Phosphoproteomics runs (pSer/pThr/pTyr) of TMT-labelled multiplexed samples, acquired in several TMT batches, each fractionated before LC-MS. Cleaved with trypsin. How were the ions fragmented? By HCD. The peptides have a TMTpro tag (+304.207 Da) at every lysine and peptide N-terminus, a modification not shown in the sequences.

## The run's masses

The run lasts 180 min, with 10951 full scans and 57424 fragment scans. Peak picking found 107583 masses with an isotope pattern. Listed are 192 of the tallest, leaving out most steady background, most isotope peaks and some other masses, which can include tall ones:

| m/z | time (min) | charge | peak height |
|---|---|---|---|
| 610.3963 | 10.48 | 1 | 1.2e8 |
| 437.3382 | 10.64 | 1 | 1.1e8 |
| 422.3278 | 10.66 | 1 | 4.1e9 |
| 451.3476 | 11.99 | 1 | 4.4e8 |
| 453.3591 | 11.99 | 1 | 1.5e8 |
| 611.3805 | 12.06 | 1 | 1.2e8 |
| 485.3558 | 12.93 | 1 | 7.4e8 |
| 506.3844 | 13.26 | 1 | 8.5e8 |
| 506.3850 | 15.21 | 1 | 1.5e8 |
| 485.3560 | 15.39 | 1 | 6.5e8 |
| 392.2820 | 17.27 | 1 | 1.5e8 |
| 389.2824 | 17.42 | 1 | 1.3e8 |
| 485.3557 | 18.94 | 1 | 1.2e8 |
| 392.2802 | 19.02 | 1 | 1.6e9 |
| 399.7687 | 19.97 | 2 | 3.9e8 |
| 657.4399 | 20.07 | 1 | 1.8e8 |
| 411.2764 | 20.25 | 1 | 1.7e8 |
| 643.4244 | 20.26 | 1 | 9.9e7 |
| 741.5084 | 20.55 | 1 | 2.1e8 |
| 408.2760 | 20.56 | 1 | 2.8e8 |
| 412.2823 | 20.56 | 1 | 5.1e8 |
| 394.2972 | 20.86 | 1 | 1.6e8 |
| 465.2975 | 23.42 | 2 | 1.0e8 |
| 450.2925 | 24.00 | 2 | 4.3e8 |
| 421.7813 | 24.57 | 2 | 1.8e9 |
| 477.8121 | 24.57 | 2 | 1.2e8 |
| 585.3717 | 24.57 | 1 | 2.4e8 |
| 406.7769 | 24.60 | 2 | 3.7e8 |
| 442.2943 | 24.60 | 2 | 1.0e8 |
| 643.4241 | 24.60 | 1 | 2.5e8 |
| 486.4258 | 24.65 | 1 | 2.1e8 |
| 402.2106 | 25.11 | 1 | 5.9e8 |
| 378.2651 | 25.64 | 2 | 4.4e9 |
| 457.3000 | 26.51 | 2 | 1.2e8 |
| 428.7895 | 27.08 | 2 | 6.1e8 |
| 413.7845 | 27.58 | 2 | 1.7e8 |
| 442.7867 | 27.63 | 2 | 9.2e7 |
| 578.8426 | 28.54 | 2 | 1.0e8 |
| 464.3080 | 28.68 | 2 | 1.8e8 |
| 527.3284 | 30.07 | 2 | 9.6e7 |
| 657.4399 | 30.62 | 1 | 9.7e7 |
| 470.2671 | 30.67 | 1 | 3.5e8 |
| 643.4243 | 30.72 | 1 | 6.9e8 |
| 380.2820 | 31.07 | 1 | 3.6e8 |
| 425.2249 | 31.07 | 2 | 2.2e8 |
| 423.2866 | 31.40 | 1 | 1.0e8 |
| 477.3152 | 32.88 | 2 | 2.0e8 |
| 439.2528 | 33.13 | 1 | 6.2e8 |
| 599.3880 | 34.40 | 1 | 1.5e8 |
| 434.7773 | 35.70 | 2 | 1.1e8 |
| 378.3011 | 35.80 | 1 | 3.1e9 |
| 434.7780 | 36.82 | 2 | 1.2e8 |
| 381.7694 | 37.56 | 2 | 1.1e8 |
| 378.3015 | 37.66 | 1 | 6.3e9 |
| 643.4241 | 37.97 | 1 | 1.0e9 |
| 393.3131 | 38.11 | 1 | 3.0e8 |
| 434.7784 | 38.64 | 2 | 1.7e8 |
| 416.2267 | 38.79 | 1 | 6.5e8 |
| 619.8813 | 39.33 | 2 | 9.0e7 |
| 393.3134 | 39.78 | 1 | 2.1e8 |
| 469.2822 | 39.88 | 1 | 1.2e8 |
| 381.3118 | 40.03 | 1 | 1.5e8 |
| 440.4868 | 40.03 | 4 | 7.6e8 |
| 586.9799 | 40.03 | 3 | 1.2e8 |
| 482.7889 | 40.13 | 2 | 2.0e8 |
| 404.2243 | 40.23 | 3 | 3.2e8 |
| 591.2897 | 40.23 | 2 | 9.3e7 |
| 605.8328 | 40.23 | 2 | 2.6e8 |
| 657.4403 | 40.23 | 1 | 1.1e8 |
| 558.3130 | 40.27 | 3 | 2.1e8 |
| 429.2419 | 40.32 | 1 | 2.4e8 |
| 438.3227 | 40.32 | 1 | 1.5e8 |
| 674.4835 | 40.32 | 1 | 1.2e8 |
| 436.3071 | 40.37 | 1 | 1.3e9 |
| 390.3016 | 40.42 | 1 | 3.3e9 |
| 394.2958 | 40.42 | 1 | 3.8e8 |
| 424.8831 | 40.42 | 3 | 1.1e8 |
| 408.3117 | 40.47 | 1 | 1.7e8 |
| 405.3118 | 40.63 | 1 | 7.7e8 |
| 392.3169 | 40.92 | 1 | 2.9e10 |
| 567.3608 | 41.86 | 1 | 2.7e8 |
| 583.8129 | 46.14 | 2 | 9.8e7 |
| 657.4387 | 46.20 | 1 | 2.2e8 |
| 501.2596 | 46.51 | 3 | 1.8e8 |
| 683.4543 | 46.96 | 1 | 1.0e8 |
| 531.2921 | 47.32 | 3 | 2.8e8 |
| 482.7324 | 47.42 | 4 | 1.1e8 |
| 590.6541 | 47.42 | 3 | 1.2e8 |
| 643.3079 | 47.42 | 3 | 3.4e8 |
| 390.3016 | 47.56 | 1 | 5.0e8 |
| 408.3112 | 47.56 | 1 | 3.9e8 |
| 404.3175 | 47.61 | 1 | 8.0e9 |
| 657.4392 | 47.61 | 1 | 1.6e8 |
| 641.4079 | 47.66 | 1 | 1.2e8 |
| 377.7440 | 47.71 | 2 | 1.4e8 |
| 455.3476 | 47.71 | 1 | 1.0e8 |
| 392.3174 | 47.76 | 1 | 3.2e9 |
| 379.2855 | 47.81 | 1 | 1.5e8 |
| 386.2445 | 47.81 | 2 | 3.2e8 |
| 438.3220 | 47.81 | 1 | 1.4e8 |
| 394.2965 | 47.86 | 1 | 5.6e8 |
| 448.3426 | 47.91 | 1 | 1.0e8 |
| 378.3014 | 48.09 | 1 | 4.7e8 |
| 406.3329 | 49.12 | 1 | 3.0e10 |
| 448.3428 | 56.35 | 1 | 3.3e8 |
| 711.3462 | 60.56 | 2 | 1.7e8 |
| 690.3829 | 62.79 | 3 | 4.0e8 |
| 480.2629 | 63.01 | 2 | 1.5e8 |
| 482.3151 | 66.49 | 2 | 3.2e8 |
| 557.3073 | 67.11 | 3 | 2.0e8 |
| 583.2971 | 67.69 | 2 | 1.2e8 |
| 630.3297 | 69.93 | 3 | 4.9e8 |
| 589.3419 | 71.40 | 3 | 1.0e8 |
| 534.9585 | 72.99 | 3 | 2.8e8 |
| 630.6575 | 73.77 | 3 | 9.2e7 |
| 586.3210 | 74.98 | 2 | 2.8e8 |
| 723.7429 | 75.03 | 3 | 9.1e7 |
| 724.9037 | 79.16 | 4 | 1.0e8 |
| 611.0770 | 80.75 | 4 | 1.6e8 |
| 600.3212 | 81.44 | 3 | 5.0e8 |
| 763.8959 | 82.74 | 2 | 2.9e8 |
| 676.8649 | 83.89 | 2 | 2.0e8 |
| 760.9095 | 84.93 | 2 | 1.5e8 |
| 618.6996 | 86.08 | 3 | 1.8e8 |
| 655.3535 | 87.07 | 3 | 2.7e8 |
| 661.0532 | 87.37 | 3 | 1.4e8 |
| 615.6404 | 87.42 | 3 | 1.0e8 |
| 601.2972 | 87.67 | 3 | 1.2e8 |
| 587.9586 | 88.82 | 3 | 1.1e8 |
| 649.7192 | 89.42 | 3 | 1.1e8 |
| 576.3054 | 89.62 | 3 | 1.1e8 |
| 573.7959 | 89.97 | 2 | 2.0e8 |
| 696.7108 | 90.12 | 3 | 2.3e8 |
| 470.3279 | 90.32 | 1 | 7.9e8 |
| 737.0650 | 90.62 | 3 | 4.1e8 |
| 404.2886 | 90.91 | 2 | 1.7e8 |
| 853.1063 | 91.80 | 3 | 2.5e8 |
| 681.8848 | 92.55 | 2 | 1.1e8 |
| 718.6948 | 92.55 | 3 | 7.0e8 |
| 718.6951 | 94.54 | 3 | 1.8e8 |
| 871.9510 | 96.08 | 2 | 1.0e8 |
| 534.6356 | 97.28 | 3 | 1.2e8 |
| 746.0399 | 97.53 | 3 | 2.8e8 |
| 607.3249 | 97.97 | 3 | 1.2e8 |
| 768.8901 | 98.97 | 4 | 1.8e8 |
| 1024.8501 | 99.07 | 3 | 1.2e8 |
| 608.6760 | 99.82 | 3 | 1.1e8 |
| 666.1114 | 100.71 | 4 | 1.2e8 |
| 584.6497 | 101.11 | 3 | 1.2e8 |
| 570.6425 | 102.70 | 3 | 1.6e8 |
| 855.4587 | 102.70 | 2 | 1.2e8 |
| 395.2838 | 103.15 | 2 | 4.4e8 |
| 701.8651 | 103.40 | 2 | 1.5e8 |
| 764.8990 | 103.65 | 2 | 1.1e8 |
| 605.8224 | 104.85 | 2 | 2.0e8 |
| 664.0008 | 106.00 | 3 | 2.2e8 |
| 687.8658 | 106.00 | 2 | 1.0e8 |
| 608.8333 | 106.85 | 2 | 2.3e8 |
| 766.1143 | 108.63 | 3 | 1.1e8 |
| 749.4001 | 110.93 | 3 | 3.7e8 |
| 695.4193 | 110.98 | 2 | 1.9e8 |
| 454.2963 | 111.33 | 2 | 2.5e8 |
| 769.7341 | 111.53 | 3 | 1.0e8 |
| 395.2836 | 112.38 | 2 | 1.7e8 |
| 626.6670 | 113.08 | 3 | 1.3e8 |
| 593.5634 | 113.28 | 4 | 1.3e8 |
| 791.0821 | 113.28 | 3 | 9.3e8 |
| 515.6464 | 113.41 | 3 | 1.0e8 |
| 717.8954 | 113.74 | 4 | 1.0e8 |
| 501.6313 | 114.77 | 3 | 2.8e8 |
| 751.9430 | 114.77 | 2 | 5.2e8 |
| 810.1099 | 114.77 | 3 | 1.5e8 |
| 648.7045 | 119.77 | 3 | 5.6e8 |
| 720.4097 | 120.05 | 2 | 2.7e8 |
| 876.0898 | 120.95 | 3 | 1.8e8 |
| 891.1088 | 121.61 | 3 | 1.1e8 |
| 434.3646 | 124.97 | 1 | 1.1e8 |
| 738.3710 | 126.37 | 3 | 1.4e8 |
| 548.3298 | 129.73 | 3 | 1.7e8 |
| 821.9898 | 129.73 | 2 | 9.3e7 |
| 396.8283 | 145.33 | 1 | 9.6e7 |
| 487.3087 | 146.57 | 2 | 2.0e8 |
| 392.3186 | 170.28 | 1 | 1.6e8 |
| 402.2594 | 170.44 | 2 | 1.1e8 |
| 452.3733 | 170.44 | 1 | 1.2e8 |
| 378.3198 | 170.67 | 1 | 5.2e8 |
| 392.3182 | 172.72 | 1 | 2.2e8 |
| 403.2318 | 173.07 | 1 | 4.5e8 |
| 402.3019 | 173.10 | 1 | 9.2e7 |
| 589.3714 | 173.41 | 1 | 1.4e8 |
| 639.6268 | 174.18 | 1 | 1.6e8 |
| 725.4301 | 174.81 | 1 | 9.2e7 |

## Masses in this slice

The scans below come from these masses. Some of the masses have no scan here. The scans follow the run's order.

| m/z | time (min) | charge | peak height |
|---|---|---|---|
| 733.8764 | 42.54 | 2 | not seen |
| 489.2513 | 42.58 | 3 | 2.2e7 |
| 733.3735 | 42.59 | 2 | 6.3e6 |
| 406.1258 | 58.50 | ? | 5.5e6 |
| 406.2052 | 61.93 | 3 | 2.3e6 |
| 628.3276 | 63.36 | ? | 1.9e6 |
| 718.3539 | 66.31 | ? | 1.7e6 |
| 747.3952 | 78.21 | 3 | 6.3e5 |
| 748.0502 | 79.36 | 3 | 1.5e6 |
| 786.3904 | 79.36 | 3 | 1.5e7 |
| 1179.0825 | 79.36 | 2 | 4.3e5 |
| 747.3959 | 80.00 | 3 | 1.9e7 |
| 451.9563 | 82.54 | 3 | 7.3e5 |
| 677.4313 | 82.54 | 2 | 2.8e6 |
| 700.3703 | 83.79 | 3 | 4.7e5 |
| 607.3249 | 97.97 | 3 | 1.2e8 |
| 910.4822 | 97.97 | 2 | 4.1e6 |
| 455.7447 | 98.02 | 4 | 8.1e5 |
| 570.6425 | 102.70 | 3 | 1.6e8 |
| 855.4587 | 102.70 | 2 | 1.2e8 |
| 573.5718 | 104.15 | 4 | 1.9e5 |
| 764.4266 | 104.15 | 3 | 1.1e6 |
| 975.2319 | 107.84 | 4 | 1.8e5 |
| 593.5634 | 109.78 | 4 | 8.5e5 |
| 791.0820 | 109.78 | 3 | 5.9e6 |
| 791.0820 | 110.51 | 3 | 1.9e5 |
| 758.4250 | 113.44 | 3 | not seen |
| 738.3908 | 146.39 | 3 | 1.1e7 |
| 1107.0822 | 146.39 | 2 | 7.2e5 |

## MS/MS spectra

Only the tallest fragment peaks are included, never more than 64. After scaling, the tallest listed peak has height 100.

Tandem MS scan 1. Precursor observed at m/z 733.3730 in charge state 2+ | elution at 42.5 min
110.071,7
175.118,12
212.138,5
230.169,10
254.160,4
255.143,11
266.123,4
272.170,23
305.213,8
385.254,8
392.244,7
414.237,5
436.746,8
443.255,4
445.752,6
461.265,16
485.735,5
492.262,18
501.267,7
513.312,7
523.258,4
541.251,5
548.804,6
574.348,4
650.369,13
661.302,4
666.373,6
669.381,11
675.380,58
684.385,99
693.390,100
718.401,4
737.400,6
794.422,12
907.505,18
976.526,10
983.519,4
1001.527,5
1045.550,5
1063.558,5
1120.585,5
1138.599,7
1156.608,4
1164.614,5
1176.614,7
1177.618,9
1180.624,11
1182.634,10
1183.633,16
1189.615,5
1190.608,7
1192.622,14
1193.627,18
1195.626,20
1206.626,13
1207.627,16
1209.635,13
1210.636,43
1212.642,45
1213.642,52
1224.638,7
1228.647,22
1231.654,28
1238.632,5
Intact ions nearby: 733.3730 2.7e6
Possible peptides: {"SS(ph)LGSHQLPR": "high"}
Annotation:
110.07: immonium H
175.12: y1
254.16: y2-H2O
255.14: y2-NH3
272.17: y2
305.21: tag ion
385.25: y3
392.24: b1
461.27: b2-H3PO4
492.26: b7-H3PO4 2+
513.31: y4
541.25: b7 2+
548.80: b8-H3PO4 2+
574.35: b3-H3PO4
650.37: y5
684.39: precursor-H3PO4 2+
718.40: b5-H3PO4
737.40: y6
794.42: y7
907.51: y8
976.53: y9-H3PO4
983.52: b7-H3PO4

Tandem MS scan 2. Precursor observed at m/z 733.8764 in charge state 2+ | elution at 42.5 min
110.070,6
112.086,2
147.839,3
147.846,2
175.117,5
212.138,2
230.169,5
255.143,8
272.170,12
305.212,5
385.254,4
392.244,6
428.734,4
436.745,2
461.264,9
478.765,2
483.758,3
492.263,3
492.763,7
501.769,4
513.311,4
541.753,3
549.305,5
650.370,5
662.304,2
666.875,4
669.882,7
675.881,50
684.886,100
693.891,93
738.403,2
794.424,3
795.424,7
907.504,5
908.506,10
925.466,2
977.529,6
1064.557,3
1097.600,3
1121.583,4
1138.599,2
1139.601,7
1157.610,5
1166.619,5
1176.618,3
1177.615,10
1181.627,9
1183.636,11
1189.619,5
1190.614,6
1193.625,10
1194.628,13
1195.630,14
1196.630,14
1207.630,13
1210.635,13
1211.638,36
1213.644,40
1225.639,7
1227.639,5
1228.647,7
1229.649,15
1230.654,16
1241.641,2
Possible peptides: {"SS(ph)LGSHQLPR selected as M+1": "medium", "S(ph)SLGSHQLPR selected as M+1": "very low"}
Annotation for the leading candidate:
110.07: immonium H
112.09: immonium R-NH3
175.12: y1
255.14: y2-NH3
272.17: y2
305.21: tag ion
385.25: y3
392.24: b1
461.26: b2-H3PO4
492.26: b7-H3PO4 2+
492.76: b7-H3PO4 2+ M+1
513.31: y4
650.37: y5
794.42: y7
795.42: y7 M+1
907.50: y8
908.51: y8 M+1

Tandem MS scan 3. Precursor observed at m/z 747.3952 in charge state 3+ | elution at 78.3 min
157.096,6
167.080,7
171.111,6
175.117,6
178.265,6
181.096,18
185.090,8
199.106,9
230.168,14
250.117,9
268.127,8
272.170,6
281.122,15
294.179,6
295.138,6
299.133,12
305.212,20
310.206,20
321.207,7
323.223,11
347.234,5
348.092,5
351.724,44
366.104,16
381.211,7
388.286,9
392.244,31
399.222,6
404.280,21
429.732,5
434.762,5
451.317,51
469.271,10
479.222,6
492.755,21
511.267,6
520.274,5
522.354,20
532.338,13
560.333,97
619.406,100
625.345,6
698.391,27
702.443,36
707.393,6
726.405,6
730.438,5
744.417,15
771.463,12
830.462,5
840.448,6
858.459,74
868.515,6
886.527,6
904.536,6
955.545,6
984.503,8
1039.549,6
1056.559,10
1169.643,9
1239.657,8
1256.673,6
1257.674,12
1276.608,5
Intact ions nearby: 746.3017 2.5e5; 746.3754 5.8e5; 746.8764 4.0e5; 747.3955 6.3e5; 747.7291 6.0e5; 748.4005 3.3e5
Possible peptides: {"SPAPSNPTLSPST(ph)PAK": "fairly high", "SPAPSNPTLSPS(ph)TPAK": "very low"}
Annotation for the leading candidate:
157.10: internal-PS-CO
167.08: internal-PS-H2O
171.11: internal-PT-CO
181.10: internal-PT-H2O
185.09: internal-PS
199.11: internal-PT
281.12: internal-PSN-H2O
299.13: internal-PSN
305.21: tag ion
310.21: y3 2+
348.09: internal-PST(ph)-H2O
351.72: y4-H3PO4 2+
366.10: internal-PST(ph)
392.24: b1
399.22: internal-PTLS
451.32: y1
492.76: y6 2+
522.35: y2
532.34: a3
560.33: b3
619.41: y3
702.44: y4-H3PO4
726.41: b5-H2O
744.42: b5
830.46: a6
840.45: b6-H2O
858.46: b6
886.53: y6-H3PO4
984.50: y6
1056.56: b8
1169.64: b9
1239.66: b10-NH3
1256.67: b10

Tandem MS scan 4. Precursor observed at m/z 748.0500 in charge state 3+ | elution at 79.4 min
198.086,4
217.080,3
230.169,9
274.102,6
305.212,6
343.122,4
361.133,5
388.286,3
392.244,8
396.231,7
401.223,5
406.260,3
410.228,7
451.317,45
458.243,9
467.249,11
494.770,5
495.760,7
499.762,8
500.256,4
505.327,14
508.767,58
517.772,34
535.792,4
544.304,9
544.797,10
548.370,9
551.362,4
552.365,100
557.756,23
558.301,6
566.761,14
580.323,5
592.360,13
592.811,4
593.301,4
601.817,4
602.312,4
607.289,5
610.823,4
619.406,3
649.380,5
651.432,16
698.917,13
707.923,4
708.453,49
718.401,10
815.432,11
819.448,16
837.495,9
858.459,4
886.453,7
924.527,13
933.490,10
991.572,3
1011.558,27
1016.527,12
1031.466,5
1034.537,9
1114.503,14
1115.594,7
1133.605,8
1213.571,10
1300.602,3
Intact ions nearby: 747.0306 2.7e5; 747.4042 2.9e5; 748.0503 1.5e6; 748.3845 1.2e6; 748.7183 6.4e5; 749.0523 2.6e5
Possible peptides: {"SLSGS(ph)TNTVSSEGVTK": "fairly high", "SLSGST(ph)NTVSSEGVTK": "very low"}
Annotation for the leading candidate:
217.08: internal-SE
274.10: internal-SEG
305.21: tag ion
361.13: internal-SSEG
392.24: b1
451.32: y1
505.33: b2
552.37: y2
592.36: b3
649.38: b4
651.43: y3
708.45: y4
718.40: b5-H3PO4
819.45: b6-H3PO4
837.50: y5
924.53: y6
933.49: b7-H3PO4
1011.56: y7
1031.47: b7
1034.54: b8-H3PO4
1114.50: b8-H2O
1133.61: b9-H3PO4
1213.57: b9-H2O
1300.60: b10-H2O

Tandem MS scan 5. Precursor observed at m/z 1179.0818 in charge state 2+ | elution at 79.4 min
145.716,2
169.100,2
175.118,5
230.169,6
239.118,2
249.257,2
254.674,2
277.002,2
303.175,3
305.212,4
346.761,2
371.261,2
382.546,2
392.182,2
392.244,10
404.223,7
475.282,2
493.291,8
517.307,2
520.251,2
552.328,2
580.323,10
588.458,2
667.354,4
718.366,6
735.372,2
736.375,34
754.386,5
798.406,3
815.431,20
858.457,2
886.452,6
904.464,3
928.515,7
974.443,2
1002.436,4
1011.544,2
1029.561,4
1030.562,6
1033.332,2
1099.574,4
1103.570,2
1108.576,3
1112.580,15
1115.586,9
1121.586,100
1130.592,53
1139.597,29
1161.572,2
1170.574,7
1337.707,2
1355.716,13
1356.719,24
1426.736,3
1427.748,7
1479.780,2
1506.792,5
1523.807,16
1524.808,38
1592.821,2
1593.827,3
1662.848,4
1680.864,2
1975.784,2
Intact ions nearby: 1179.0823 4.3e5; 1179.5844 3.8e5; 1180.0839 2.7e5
Possible peptides: {"STSSS(ph)PAPTQTLPNSITQR": "high"}
Annotation:
175.12: y1
303.18: y2
305.21: tag ion
392.24: b1
404.22: y3
475.28: b2-H2O
493.29: b2
517.31: y4
552.33: a3
580.32: b3
667.35: b4
736.38: b5-H3PO4
798.41: y7-NH3
815.43: y7
904.46: b7-H3PO4
928.52: y8
974.44: a7
1002.44: b7
1011.54: y9-H2O
1029.56: y9
1170.57: precursor-NH3 2+
1337.71: y12-H2O
1355.72: y12
1506.79: y14-NH3
1523.81: y14
1592.82: y15-H3PO4
1593.83: y15-H3PO4 M+1

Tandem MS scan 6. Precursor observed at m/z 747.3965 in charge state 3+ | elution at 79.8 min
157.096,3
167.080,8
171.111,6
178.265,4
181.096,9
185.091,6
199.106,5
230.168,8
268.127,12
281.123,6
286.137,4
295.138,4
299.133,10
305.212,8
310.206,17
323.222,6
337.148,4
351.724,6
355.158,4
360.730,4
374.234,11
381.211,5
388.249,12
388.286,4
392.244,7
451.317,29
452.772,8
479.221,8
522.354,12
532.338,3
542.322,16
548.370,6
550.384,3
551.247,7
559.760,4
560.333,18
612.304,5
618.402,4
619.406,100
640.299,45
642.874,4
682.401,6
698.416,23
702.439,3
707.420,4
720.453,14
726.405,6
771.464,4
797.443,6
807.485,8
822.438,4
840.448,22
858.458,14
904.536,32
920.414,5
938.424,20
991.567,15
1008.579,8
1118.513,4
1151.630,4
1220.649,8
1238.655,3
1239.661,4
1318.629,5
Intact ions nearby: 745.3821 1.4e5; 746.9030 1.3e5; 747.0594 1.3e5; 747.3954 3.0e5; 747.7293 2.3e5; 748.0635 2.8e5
Possible peptides: {"S(ph)PAPSNPTLSPSTPAK": "low", "SPAPS(ph)NPTLSPSTPAK": "very low"}
Annotation for the leading candidate:
157.10: internal-PS-CO
167.08: internal-PS-H2O
171.11: internal-PT-CO
181.10: internal-PT-H2O
185.09: internal-PS
199.11: internal-PT
268.13: internal-PST-H2O
281.12: internal-PSN-H2O
286.14: internal-PST
299.13: internal-PSN
305.21: tag ion
310.21: y3 2+
351.72: y4-H2O 2+
360.73: y4 2+
451.32: y1
452.77: y6 2+
522.35: y2
542.32: b3-H3PO4
551.25: b2-H2O
612.30: a3
619.41: y3
640.30: b3
642.87: y10-H2O 2+
702.44: y4-H2O
720.45: y4
726.41: b5-H3PO4
807.49: y5
840.45: b6-H3PO4
904.54: y6
920.41: b6-H2O
938.42: b6
991.57: y7
1118.51: b8-H2O
1151.63: b9-H3PO4
1238.66: b10-H3PO4
1239.66: b10-H3PO4 M+1
1318.63: b10-H2O

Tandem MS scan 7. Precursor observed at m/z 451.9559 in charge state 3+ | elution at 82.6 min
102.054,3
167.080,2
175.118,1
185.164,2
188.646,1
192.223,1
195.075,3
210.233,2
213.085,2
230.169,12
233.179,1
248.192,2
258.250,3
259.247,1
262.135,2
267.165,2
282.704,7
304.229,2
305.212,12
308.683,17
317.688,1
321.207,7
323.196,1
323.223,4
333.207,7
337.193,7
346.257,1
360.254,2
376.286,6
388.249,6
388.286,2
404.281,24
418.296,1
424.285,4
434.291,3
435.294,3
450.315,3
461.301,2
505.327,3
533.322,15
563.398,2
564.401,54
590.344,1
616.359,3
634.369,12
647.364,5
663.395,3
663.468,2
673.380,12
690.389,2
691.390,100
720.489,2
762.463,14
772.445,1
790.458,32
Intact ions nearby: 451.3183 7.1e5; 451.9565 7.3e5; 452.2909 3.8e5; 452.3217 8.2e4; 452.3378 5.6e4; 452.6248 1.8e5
Possible peptides: {"VETGVLK": "high"}
Annotation:
102.05: immonium E
282.70: y2 2+
305.21: tag ion
376.29: a1
404.28: b1
434.29: y1-NH3
505.33: a2
533.32: b2
564.40: y2
616.36: b3-H2O
634.37: b3
663.40: a4
663.47: y3
673.38: b4-H2O
691.39: b4
720.49: y4
762.46: a5
772.45: b5-H2O
790.46: b5

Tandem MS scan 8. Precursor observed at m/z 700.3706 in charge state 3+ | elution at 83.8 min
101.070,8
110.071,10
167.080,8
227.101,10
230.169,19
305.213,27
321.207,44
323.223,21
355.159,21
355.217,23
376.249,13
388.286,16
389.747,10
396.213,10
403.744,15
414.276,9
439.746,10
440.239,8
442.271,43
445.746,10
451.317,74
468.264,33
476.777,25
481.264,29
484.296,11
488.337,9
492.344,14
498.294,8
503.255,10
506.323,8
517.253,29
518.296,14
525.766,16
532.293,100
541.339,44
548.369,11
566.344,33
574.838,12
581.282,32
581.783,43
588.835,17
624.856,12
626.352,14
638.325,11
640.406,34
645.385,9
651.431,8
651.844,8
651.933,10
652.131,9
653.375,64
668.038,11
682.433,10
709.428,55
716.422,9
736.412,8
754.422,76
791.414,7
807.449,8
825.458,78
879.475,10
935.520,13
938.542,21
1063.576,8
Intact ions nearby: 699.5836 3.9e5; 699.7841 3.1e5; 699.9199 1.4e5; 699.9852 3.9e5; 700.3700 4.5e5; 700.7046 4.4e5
Possible peptides: {"HVVS(ph)PEQIATSDK": "high"}
Annotation:
101.07: immonium Q
110.07: immonium H
227.10: internal-PE
305.21: tag ion
355.16: internal-PEQ
355.22: b4-H3PO4 2+
403.74: b5-H3PO4 2+
414.28: a1
442.27: b1
451.32: y1
468.26: b6-H3PO4 2+
517.25: b6 2+
532.29: b7-H3PO4 2+
541.34: b2
566.34: y2
581.28: b7 2+
581.78: b7 2+ M+1
588.84: b8-H3PO4 2+
640.41: b3
653.38: y3
709.43: b4-H3PO4
736.41: y4-H2O
754.42: y4
807.45: y5-H2O
825.46: y5
935.52: b6-H3PO4
938.54: y6
1063.58: b7-H3PO4

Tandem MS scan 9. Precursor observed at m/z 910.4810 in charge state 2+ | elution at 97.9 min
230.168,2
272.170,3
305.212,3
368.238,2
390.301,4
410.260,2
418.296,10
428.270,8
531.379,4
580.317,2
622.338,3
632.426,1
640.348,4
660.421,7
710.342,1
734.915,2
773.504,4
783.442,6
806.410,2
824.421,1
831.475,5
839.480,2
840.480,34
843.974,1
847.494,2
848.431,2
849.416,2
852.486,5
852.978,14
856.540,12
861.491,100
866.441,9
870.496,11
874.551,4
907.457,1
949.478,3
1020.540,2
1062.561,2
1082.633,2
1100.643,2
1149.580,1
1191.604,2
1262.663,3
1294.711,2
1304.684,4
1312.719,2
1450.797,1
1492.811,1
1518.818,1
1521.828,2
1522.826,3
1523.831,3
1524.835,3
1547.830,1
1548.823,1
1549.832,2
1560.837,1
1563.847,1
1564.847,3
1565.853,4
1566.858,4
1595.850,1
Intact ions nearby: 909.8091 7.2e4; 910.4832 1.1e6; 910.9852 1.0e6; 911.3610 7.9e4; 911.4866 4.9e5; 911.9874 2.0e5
Possible peptides: {"ILELT(ph)PEPDRPR": "fairly high"}
Annotation:
272.17: y2
305.21: tag ion
390.30: a1
410.26: y3-H2O
418.30: b1
428.27: y3
531.38: b2
622.34: y5-H2O
632.43: a3
640.35: y5
660.42: b3
773.50: b4
848.43: y7-H2O
849.42: y7-NH3
856.54: b5-H3PO4
861.49: precursor-H3PO4 2+
866.44: y7
949.48: y8-H3PO4
1062.56: y9-H3PO4
1082.63: b7-H3PO4
1191.60: y10-H3PO4
1294.71: b9-H3PO4
1304.68: y11-H3PO4

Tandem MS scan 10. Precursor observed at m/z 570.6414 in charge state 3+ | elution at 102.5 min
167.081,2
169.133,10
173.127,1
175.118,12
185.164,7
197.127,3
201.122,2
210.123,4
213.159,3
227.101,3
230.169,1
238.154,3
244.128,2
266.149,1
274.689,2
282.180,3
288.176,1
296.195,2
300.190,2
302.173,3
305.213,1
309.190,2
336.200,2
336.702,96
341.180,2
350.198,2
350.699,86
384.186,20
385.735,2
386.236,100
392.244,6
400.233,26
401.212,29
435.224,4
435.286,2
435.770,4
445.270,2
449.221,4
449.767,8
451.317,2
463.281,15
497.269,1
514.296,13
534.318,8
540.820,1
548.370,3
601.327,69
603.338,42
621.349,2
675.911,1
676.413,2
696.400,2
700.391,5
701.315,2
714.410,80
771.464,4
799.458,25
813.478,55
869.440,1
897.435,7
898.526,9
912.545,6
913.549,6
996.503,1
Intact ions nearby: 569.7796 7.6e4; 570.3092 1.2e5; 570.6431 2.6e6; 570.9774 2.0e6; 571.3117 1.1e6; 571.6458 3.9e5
Possible peptides: {"SAAS(ph)PVVISIPER": "high"}
Annotation:
169.13: internal-PV-CO
173.13: internal-IS-CO
175.12: y1
185.16: internal-VI-CO
197.13: internal-PV
201.12: internal-IS
213.16: internal-VI
227.10: internal-PE
282.18: internal-VIS-H2O
296.20: internal-PVV
300.19: internal-VIS
305.21: tag ion
384.19: y3-NH3
392.24: b1
401.21: y3
435.29: a2
445.27: b2-H2O
463.28: b2
497.27: y4-NH3
514.30: y4
534.32: b3
601.33: y5
603.34: b4-H3PO4
696.40: y6-H2O
700.39: b5-H3PO4
701.32: b4
714.41: y6
799.46: b6-H3PO4
813.48: y7
869.44: a6
897.44: b6
898.53: b7-H3PO4
912.55: y8
913.55: y8 M+1
996.50: b7

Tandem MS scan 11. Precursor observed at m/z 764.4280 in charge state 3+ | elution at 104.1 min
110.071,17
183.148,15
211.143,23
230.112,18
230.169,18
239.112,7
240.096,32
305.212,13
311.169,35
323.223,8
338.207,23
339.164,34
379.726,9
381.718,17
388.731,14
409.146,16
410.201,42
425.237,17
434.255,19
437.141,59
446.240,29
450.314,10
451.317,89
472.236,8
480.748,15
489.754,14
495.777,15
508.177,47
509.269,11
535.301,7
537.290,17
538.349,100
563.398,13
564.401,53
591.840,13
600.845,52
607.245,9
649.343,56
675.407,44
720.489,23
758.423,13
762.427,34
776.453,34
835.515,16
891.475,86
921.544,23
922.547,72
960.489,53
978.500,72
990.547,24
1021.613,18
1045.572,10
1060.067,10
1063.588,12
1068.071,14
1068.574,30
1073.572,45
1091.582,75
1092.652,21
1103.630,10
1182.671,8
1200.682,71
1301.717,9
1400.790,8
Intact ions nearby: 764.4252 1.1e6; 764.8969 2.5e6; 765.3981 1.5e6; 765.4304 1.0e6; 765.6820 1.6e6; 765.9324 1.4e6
Possible peptides: {"ETNLESLPLVDTHSK": "high"}
Annotation:
110.07: immonium H
183.15: internal-LP-CO
211.14: internal-LP
239.11: internal-TH
305.21: tag ion
338.21: y3 2+
379.73: y4-H2O 2+
388.73: y4 2+
425.24: internal-PLVD
434.26: b1
446.24: y5 2+
451.32: y1
495.78: y6 2+
535.30: b2
538.35: y2
591.84: y8-H2O 2+
600.85: y8 2+
649.34: b3
675.41: y3
758.42: precursor-H2O 3+
762.43: b4
776.45: y4
891.48: b5
960.49: b6-H2O
978.50: b6
990.55: y6
1063.59: a7
1073.57: b7-H2O
1091.58: b7
1103.63: y7
1182.67: y8-H2O
1200.68: y8
1301.72: b9
1400.79: b10

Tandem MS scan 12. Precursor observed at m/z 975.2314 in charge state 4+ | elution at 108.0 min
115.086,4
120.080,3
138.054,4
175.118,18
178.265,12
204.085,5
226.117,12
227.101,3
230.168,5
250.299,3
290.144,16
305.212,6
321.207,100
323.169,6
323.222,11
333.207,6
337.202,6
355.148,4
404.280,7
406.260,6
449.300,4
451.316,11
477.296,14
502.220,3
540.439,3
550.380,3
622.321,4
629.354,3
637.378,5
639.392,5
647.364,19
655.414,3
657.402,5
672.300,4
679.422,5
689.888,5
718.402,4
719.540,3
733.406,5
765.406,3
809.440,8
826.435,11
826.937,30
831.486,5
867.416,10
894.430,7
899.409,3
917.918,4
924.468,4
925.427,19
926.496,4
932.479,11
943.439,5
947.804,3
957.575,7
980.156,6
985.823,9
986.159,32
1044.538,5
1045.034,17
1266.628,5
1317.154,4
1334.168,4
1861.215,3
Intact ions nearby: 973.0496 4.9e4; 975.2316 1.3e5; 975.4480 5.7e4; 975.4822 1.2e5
Possible peptides: {"TAS(ph)TPTPPQTGGSLEPQPN(deam)GESPQVAVIIRPDDR": "fairly high"}
Annotation:
175.12: y1
290.14: y2
305.21: tag ion
323.17: internal-PPQ
406.26: b1
449.30: a2
477.30: b2
502.22: y4
647.36: b4-H3PO4
689.89: y12 2+
733.41: y13 2+
826.44: y15 2+
925.43: b6-H2O
932.48: y17 2+
943.44: b6
985.82: y28 3+
1045.03: y19 2+
1266.63: y24 2+
1317.15: y25 2+

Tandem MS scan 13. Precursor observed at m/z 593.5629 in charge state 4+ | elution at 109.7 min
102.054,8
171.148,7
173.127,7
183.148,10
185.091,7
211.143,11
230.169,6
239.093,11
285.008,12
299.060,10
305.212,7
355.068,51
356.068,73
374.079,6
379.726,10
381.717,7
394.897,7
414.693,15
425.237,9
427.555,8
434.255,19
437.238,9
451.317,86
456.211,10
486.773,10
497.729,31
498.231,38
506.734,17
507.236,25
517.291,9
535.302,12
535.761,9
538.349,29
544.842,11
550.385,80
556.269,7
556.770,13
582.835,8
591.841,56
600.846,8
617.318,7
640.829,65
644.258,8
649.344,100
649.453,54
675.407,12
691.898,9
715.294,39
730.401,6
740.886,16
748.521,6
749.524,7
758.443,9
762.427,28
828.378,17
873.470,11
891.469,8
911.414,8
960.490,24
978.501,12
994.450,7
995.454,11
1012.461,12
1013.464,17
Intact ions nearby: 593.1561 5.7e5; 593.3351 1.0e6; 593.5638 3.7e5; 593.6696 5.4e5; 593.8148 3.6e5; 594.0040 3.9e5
Compared with scan 11, this peptide measures about 79.96 Da heavier. Shared peaks include scan 11's b2, b3, b4, b5, b6, y1, y2 and y3. Moved by the same mass, divided by the ion's charge: that scan's y6 2+ to 535.76, y8 2+ to 640.83.
Possible peptides: {"ETNLESLPLVDT(ph)HSK": "high"}
Annotation:
102.05: immonium E
183.15: internal-LP-CO
211.14: internal-LP
305.21: tag ion
379.73: y4-H3PO4 2+
425.24: internal-PLVD
427.56: y8 3+
434.26: b1
437.24: y5-H3PO4 2+
451.32: y1
486.77: y6-H3PO4 2+
517.29: b2-H2O
535.30: b2
535.76: y6 2+
538.35: y2
591.84: y8-H3PO4 2+
640.83: y8 2+
649.34: b3
675.41: y3
691.90: y10-H3PO4 2+
740.89: y10 2+
758.44: y4-H3PO4
762.43: b4
891.47: b5
960.49: b6-H2O
978.50: b6

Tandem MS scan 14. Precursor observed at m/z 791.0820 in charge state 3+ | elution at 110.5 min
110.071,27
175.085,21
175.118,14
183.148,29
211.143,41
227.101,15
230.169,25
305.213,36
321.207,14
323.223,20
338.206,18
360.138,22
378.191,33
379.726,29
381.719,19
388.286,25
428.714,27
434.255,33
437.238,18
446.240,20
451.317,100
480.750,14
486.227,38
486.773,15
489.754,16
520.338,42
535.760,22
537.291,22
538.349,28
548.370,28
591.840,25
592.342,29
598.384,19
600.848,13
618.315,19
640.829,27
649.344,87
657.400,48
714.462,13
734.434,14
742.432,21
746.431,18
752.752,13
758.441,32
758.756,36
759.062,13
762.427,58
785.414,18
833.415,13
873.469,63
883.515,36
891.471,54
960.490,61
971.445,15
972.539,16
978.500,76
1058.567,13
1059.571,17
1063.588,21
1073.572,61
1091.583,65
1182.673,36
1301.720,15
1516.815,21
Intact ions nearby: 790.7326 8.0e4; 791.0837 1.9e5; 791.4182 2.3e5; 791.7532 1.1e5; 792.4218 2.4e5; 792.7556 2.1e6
Same neutral mass as scan 13, at another charge. A modification may sit on another residue here, which would move the fragments between the two sites. Recurring here: that scan's b1, b3, b4, b5, b6, y1, y6 2+ and y8 2+.
Possible peptides: {"ETNLESLPLVDTHS(ph)K": "high"}
Annotation:
110.07: immonium H
183.15: internal-LP-CO
211.14: internal-LP
305.21: tag ion
378.19: y3 2+
379.73: y4-H3PO4 2+
428.71: y4 2+
434.26: b1
437.24: y5-H3PO4 2+
451.32: y1
486.23: y5 2+
486.77: y6-H3PO4 2+
520.34: y2-H3PO4
535.76: y6 2+
591.84: y8-H3PO4 2+
592.34: y8-H3PO4 2+ M+1
618.32: y2
640.83: y8 2+
649.34: b3
657.40: y3-H3PO4
734.43: a4
758.44: y4-H3PO4
762.43: b4
891.47: b5
960.49: b6-H2O
971.45: y5
972.54: y6-H3PO4
978.50: b6
1063.59: a7
1073.57: b7-H2O
1091.58: b7
1182.67: y8-H3PO4
1301.72: b9

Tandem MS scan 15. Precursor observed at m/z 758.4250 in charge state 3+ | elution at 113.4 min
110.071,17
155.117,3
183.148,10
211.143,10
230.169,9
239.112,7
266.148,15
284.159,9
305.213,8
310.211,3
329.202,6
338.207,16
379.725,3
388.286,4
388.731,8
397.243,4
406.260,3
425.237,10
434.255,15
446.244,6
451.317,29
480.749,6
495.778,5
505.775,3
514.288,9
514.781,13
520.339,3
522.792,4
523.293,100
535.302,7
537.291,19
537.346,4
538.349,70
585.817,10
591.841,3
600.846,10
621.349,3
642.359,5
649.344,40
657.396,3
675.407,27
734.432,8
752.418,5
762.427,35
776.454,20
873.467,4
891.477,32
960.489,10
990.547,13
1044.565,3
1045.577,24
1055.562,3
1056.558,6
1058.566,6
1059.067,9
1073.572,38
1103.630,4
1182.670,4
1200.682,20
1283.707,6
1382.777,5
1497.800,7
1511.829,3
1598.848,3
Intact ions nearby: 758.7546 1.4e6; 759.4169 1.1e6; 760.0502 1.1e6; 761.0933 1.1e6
Compared with scan 11, the neutral mass is about 18.01 Da lighter. The peaks in common include scan 11's y4, y4 2+, y5 2+, y6, y6 2+, y7, y8 and y8 2+. Moved by the same mass: scan 11's b6 to 960.49, b7 to 1073.57, b9 to 1283.71, b10 to 1382.78.
Possible peptides: {"ETNLES(-h2o)LPLVDTHSK": "medium", "ETNLE(-h2o)SLPLVDTHSK": "very low"}
Annotation for the leading candidate:
110.07: immonium H
183.15: internal-LP-CO
211.14: internal-LP
239.11: internal-TH
305.21: tag ion
310.21: internal-PLV
329.20: y3-H2O 2+
338.21: y3 2+
379.73: y4-H2O 2+
388.73: y4 2+
406.26: a1
425.24: internal-LES(-h2o)L
434.26: b1
446.24: y5 2+
451.32: y1
495.78: y6 2+
520.34: y2-H2O
535.30: b2
538.35: y2
591.84: y8-H2O 2+
600.85: y8 2+
621.35: a3
649.34: b3
657.40: y3-H2O
675.41: y3
734.43: a4
752.42: precursor-H2O 3+
762.43: b4
776.45: y4
873.47: b5-H2O
891.48: b5
960.49: b6
990.55: y6
1045.58: a7
1055.56: b7-H2O
1073.57: b7
1103.63: y7
1182.67: y8-H2O
1200.68: y8
1283.71: b9
1382.78: b10
1497.80: b11
1511.83: y11
1598.85: b12

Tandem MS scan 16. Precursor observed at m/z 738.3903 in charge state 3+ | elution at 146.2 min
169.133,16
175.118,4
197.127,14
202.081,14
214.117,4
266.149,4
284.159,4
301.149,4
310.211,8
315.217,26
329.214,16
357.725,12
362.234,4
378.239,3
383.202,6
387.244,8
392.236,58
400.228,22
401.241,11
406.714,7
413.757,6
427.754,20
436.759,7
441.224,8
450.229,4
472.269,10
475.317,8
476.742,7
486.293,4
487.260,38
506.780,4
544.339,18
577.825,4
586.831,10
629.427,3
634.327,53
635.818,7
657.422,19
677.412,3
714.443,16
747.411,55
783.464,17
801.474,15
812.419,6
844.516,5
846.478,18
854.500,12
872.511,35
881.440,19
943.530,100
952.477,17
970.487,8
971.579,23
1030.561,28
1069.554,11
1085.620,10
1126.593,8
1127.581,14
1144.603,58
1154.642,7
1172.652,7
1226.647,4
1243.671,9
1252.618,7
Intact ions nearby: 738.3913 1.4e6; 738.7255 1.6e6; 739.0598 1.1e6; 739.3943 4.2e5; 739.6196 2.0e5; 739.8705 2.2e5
Possible peptides: {"GLS(ph)LGSAVNSPVLFSPAGR": "high"}
Annotation:
169.13: internal-PV-CO
175.12: y1
197.13: internal-PV
202.08: internal-NS
214.12: internal-VN
266.15: internal-SPV-H2O
284.16: internal-SPV
301.15: internal-VNS
310.21: internal-PVL
362.23: b1
383.20: y4-NH3
400.23: y4
472.27: y9 2+
475.32: b2
487.26: y5
506.78: y10-H2O 2+
544.34: b3-H3PO4
634.33: y6
657.42: b4-H3PO4
714.44: b5-H3PO4
747.41: y7
801.47: b6-H3PO4
812.42: b5
846.48: y8
872.51: b7-H3PO4
881.44: b6-H2O
943.53: y9
952.48: b7-H2O
970.49: b7
971.58: b8-H3PO4
1030.56: y10
1069.55: b8
1085.62: b9-H3PO4
1126.59: y11-H2O
1127.58: y11-NH3
1144.60: y11
1172.65: b10-H3PO4
1226.65: y12-NH3
1243.67: y12
1252.62: b10-H2O

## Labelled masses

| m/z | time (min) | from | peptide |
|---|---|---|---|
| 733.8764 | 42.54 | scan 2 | SS(ph)LGSHQLPR selected as M+1 (site uncertain) |
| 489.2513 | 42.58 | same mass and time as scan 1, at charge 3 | SS(ph)LGSHQLPR |
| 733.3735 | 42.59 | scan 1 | SS(ph)LGSHQLPR |
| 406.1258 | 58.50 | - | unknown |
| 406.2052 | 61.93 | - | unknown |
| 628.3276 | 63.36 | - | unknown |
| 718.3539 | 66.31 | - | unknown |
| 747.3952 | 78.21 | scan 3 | SPAPSNPTLSPST(ph)PAK (site uncertain) |
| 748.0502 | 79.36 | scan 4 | SLSGS(ph)TNTVSSEGVTK (site uncertain) |
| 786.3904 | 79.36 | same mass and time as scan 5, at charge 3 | STSSS(ph)PAPTQTLPNSITQR |
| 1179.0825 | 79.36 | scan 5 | STSSS(ph)PAPTQTLPNSITQR |
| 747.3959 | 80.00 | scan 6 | S(ph)PAPSNPTLSPSTPAK (only a guess) |
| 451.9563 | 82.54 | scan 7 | VETGVLK |
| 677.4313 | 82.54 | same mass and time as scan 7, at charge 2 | VETGVLK |
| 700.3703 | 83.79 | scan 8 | HVVS(ph)PEQIATSDK |
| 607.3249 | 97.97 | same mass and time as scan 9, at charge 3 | ILELT(ph)PEPDRPR |
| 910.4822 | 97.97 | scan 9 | ILELT(ph)PEPDRPR |
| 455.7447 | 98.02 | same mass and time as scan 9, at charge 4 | ILELT(ph)PEPDRPR |
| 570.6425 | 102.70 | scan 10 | SAAS(ph)PVVISIPER |
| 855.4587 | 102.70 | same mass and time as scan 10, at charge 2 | SAAS(ph)PVVISIPER |
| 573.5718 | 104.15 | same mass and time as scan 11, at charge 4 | ETNLESLPLVDTHSK |
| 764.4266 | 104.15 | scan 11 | ETNLESLPLVDTHSK |
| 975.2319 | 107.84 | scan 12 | TAS(ph)TPTPPQTGGSLEPQPN(deam)GESPQVAVIIRPDDR |
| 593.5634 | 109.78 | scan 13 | ETNLESLPLVDT(ph)HSK |
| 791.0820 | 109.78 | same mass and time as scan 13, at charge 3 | ETNLESLPLVDT(ph)HSK |
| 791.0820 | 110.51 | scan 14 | ETNLESLPLVDTHS(ph)K |
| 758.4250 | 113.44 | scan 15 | ETNLES(-h2o)LPLVDTHSK (site uncertain) |
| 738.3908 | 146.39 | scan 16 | GLS(ph)LGSAVNSPVLFSPAGR |
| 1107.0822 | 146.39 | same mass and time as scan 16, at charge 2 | GLS(ph)LGSAVNSPVLFSPAGR |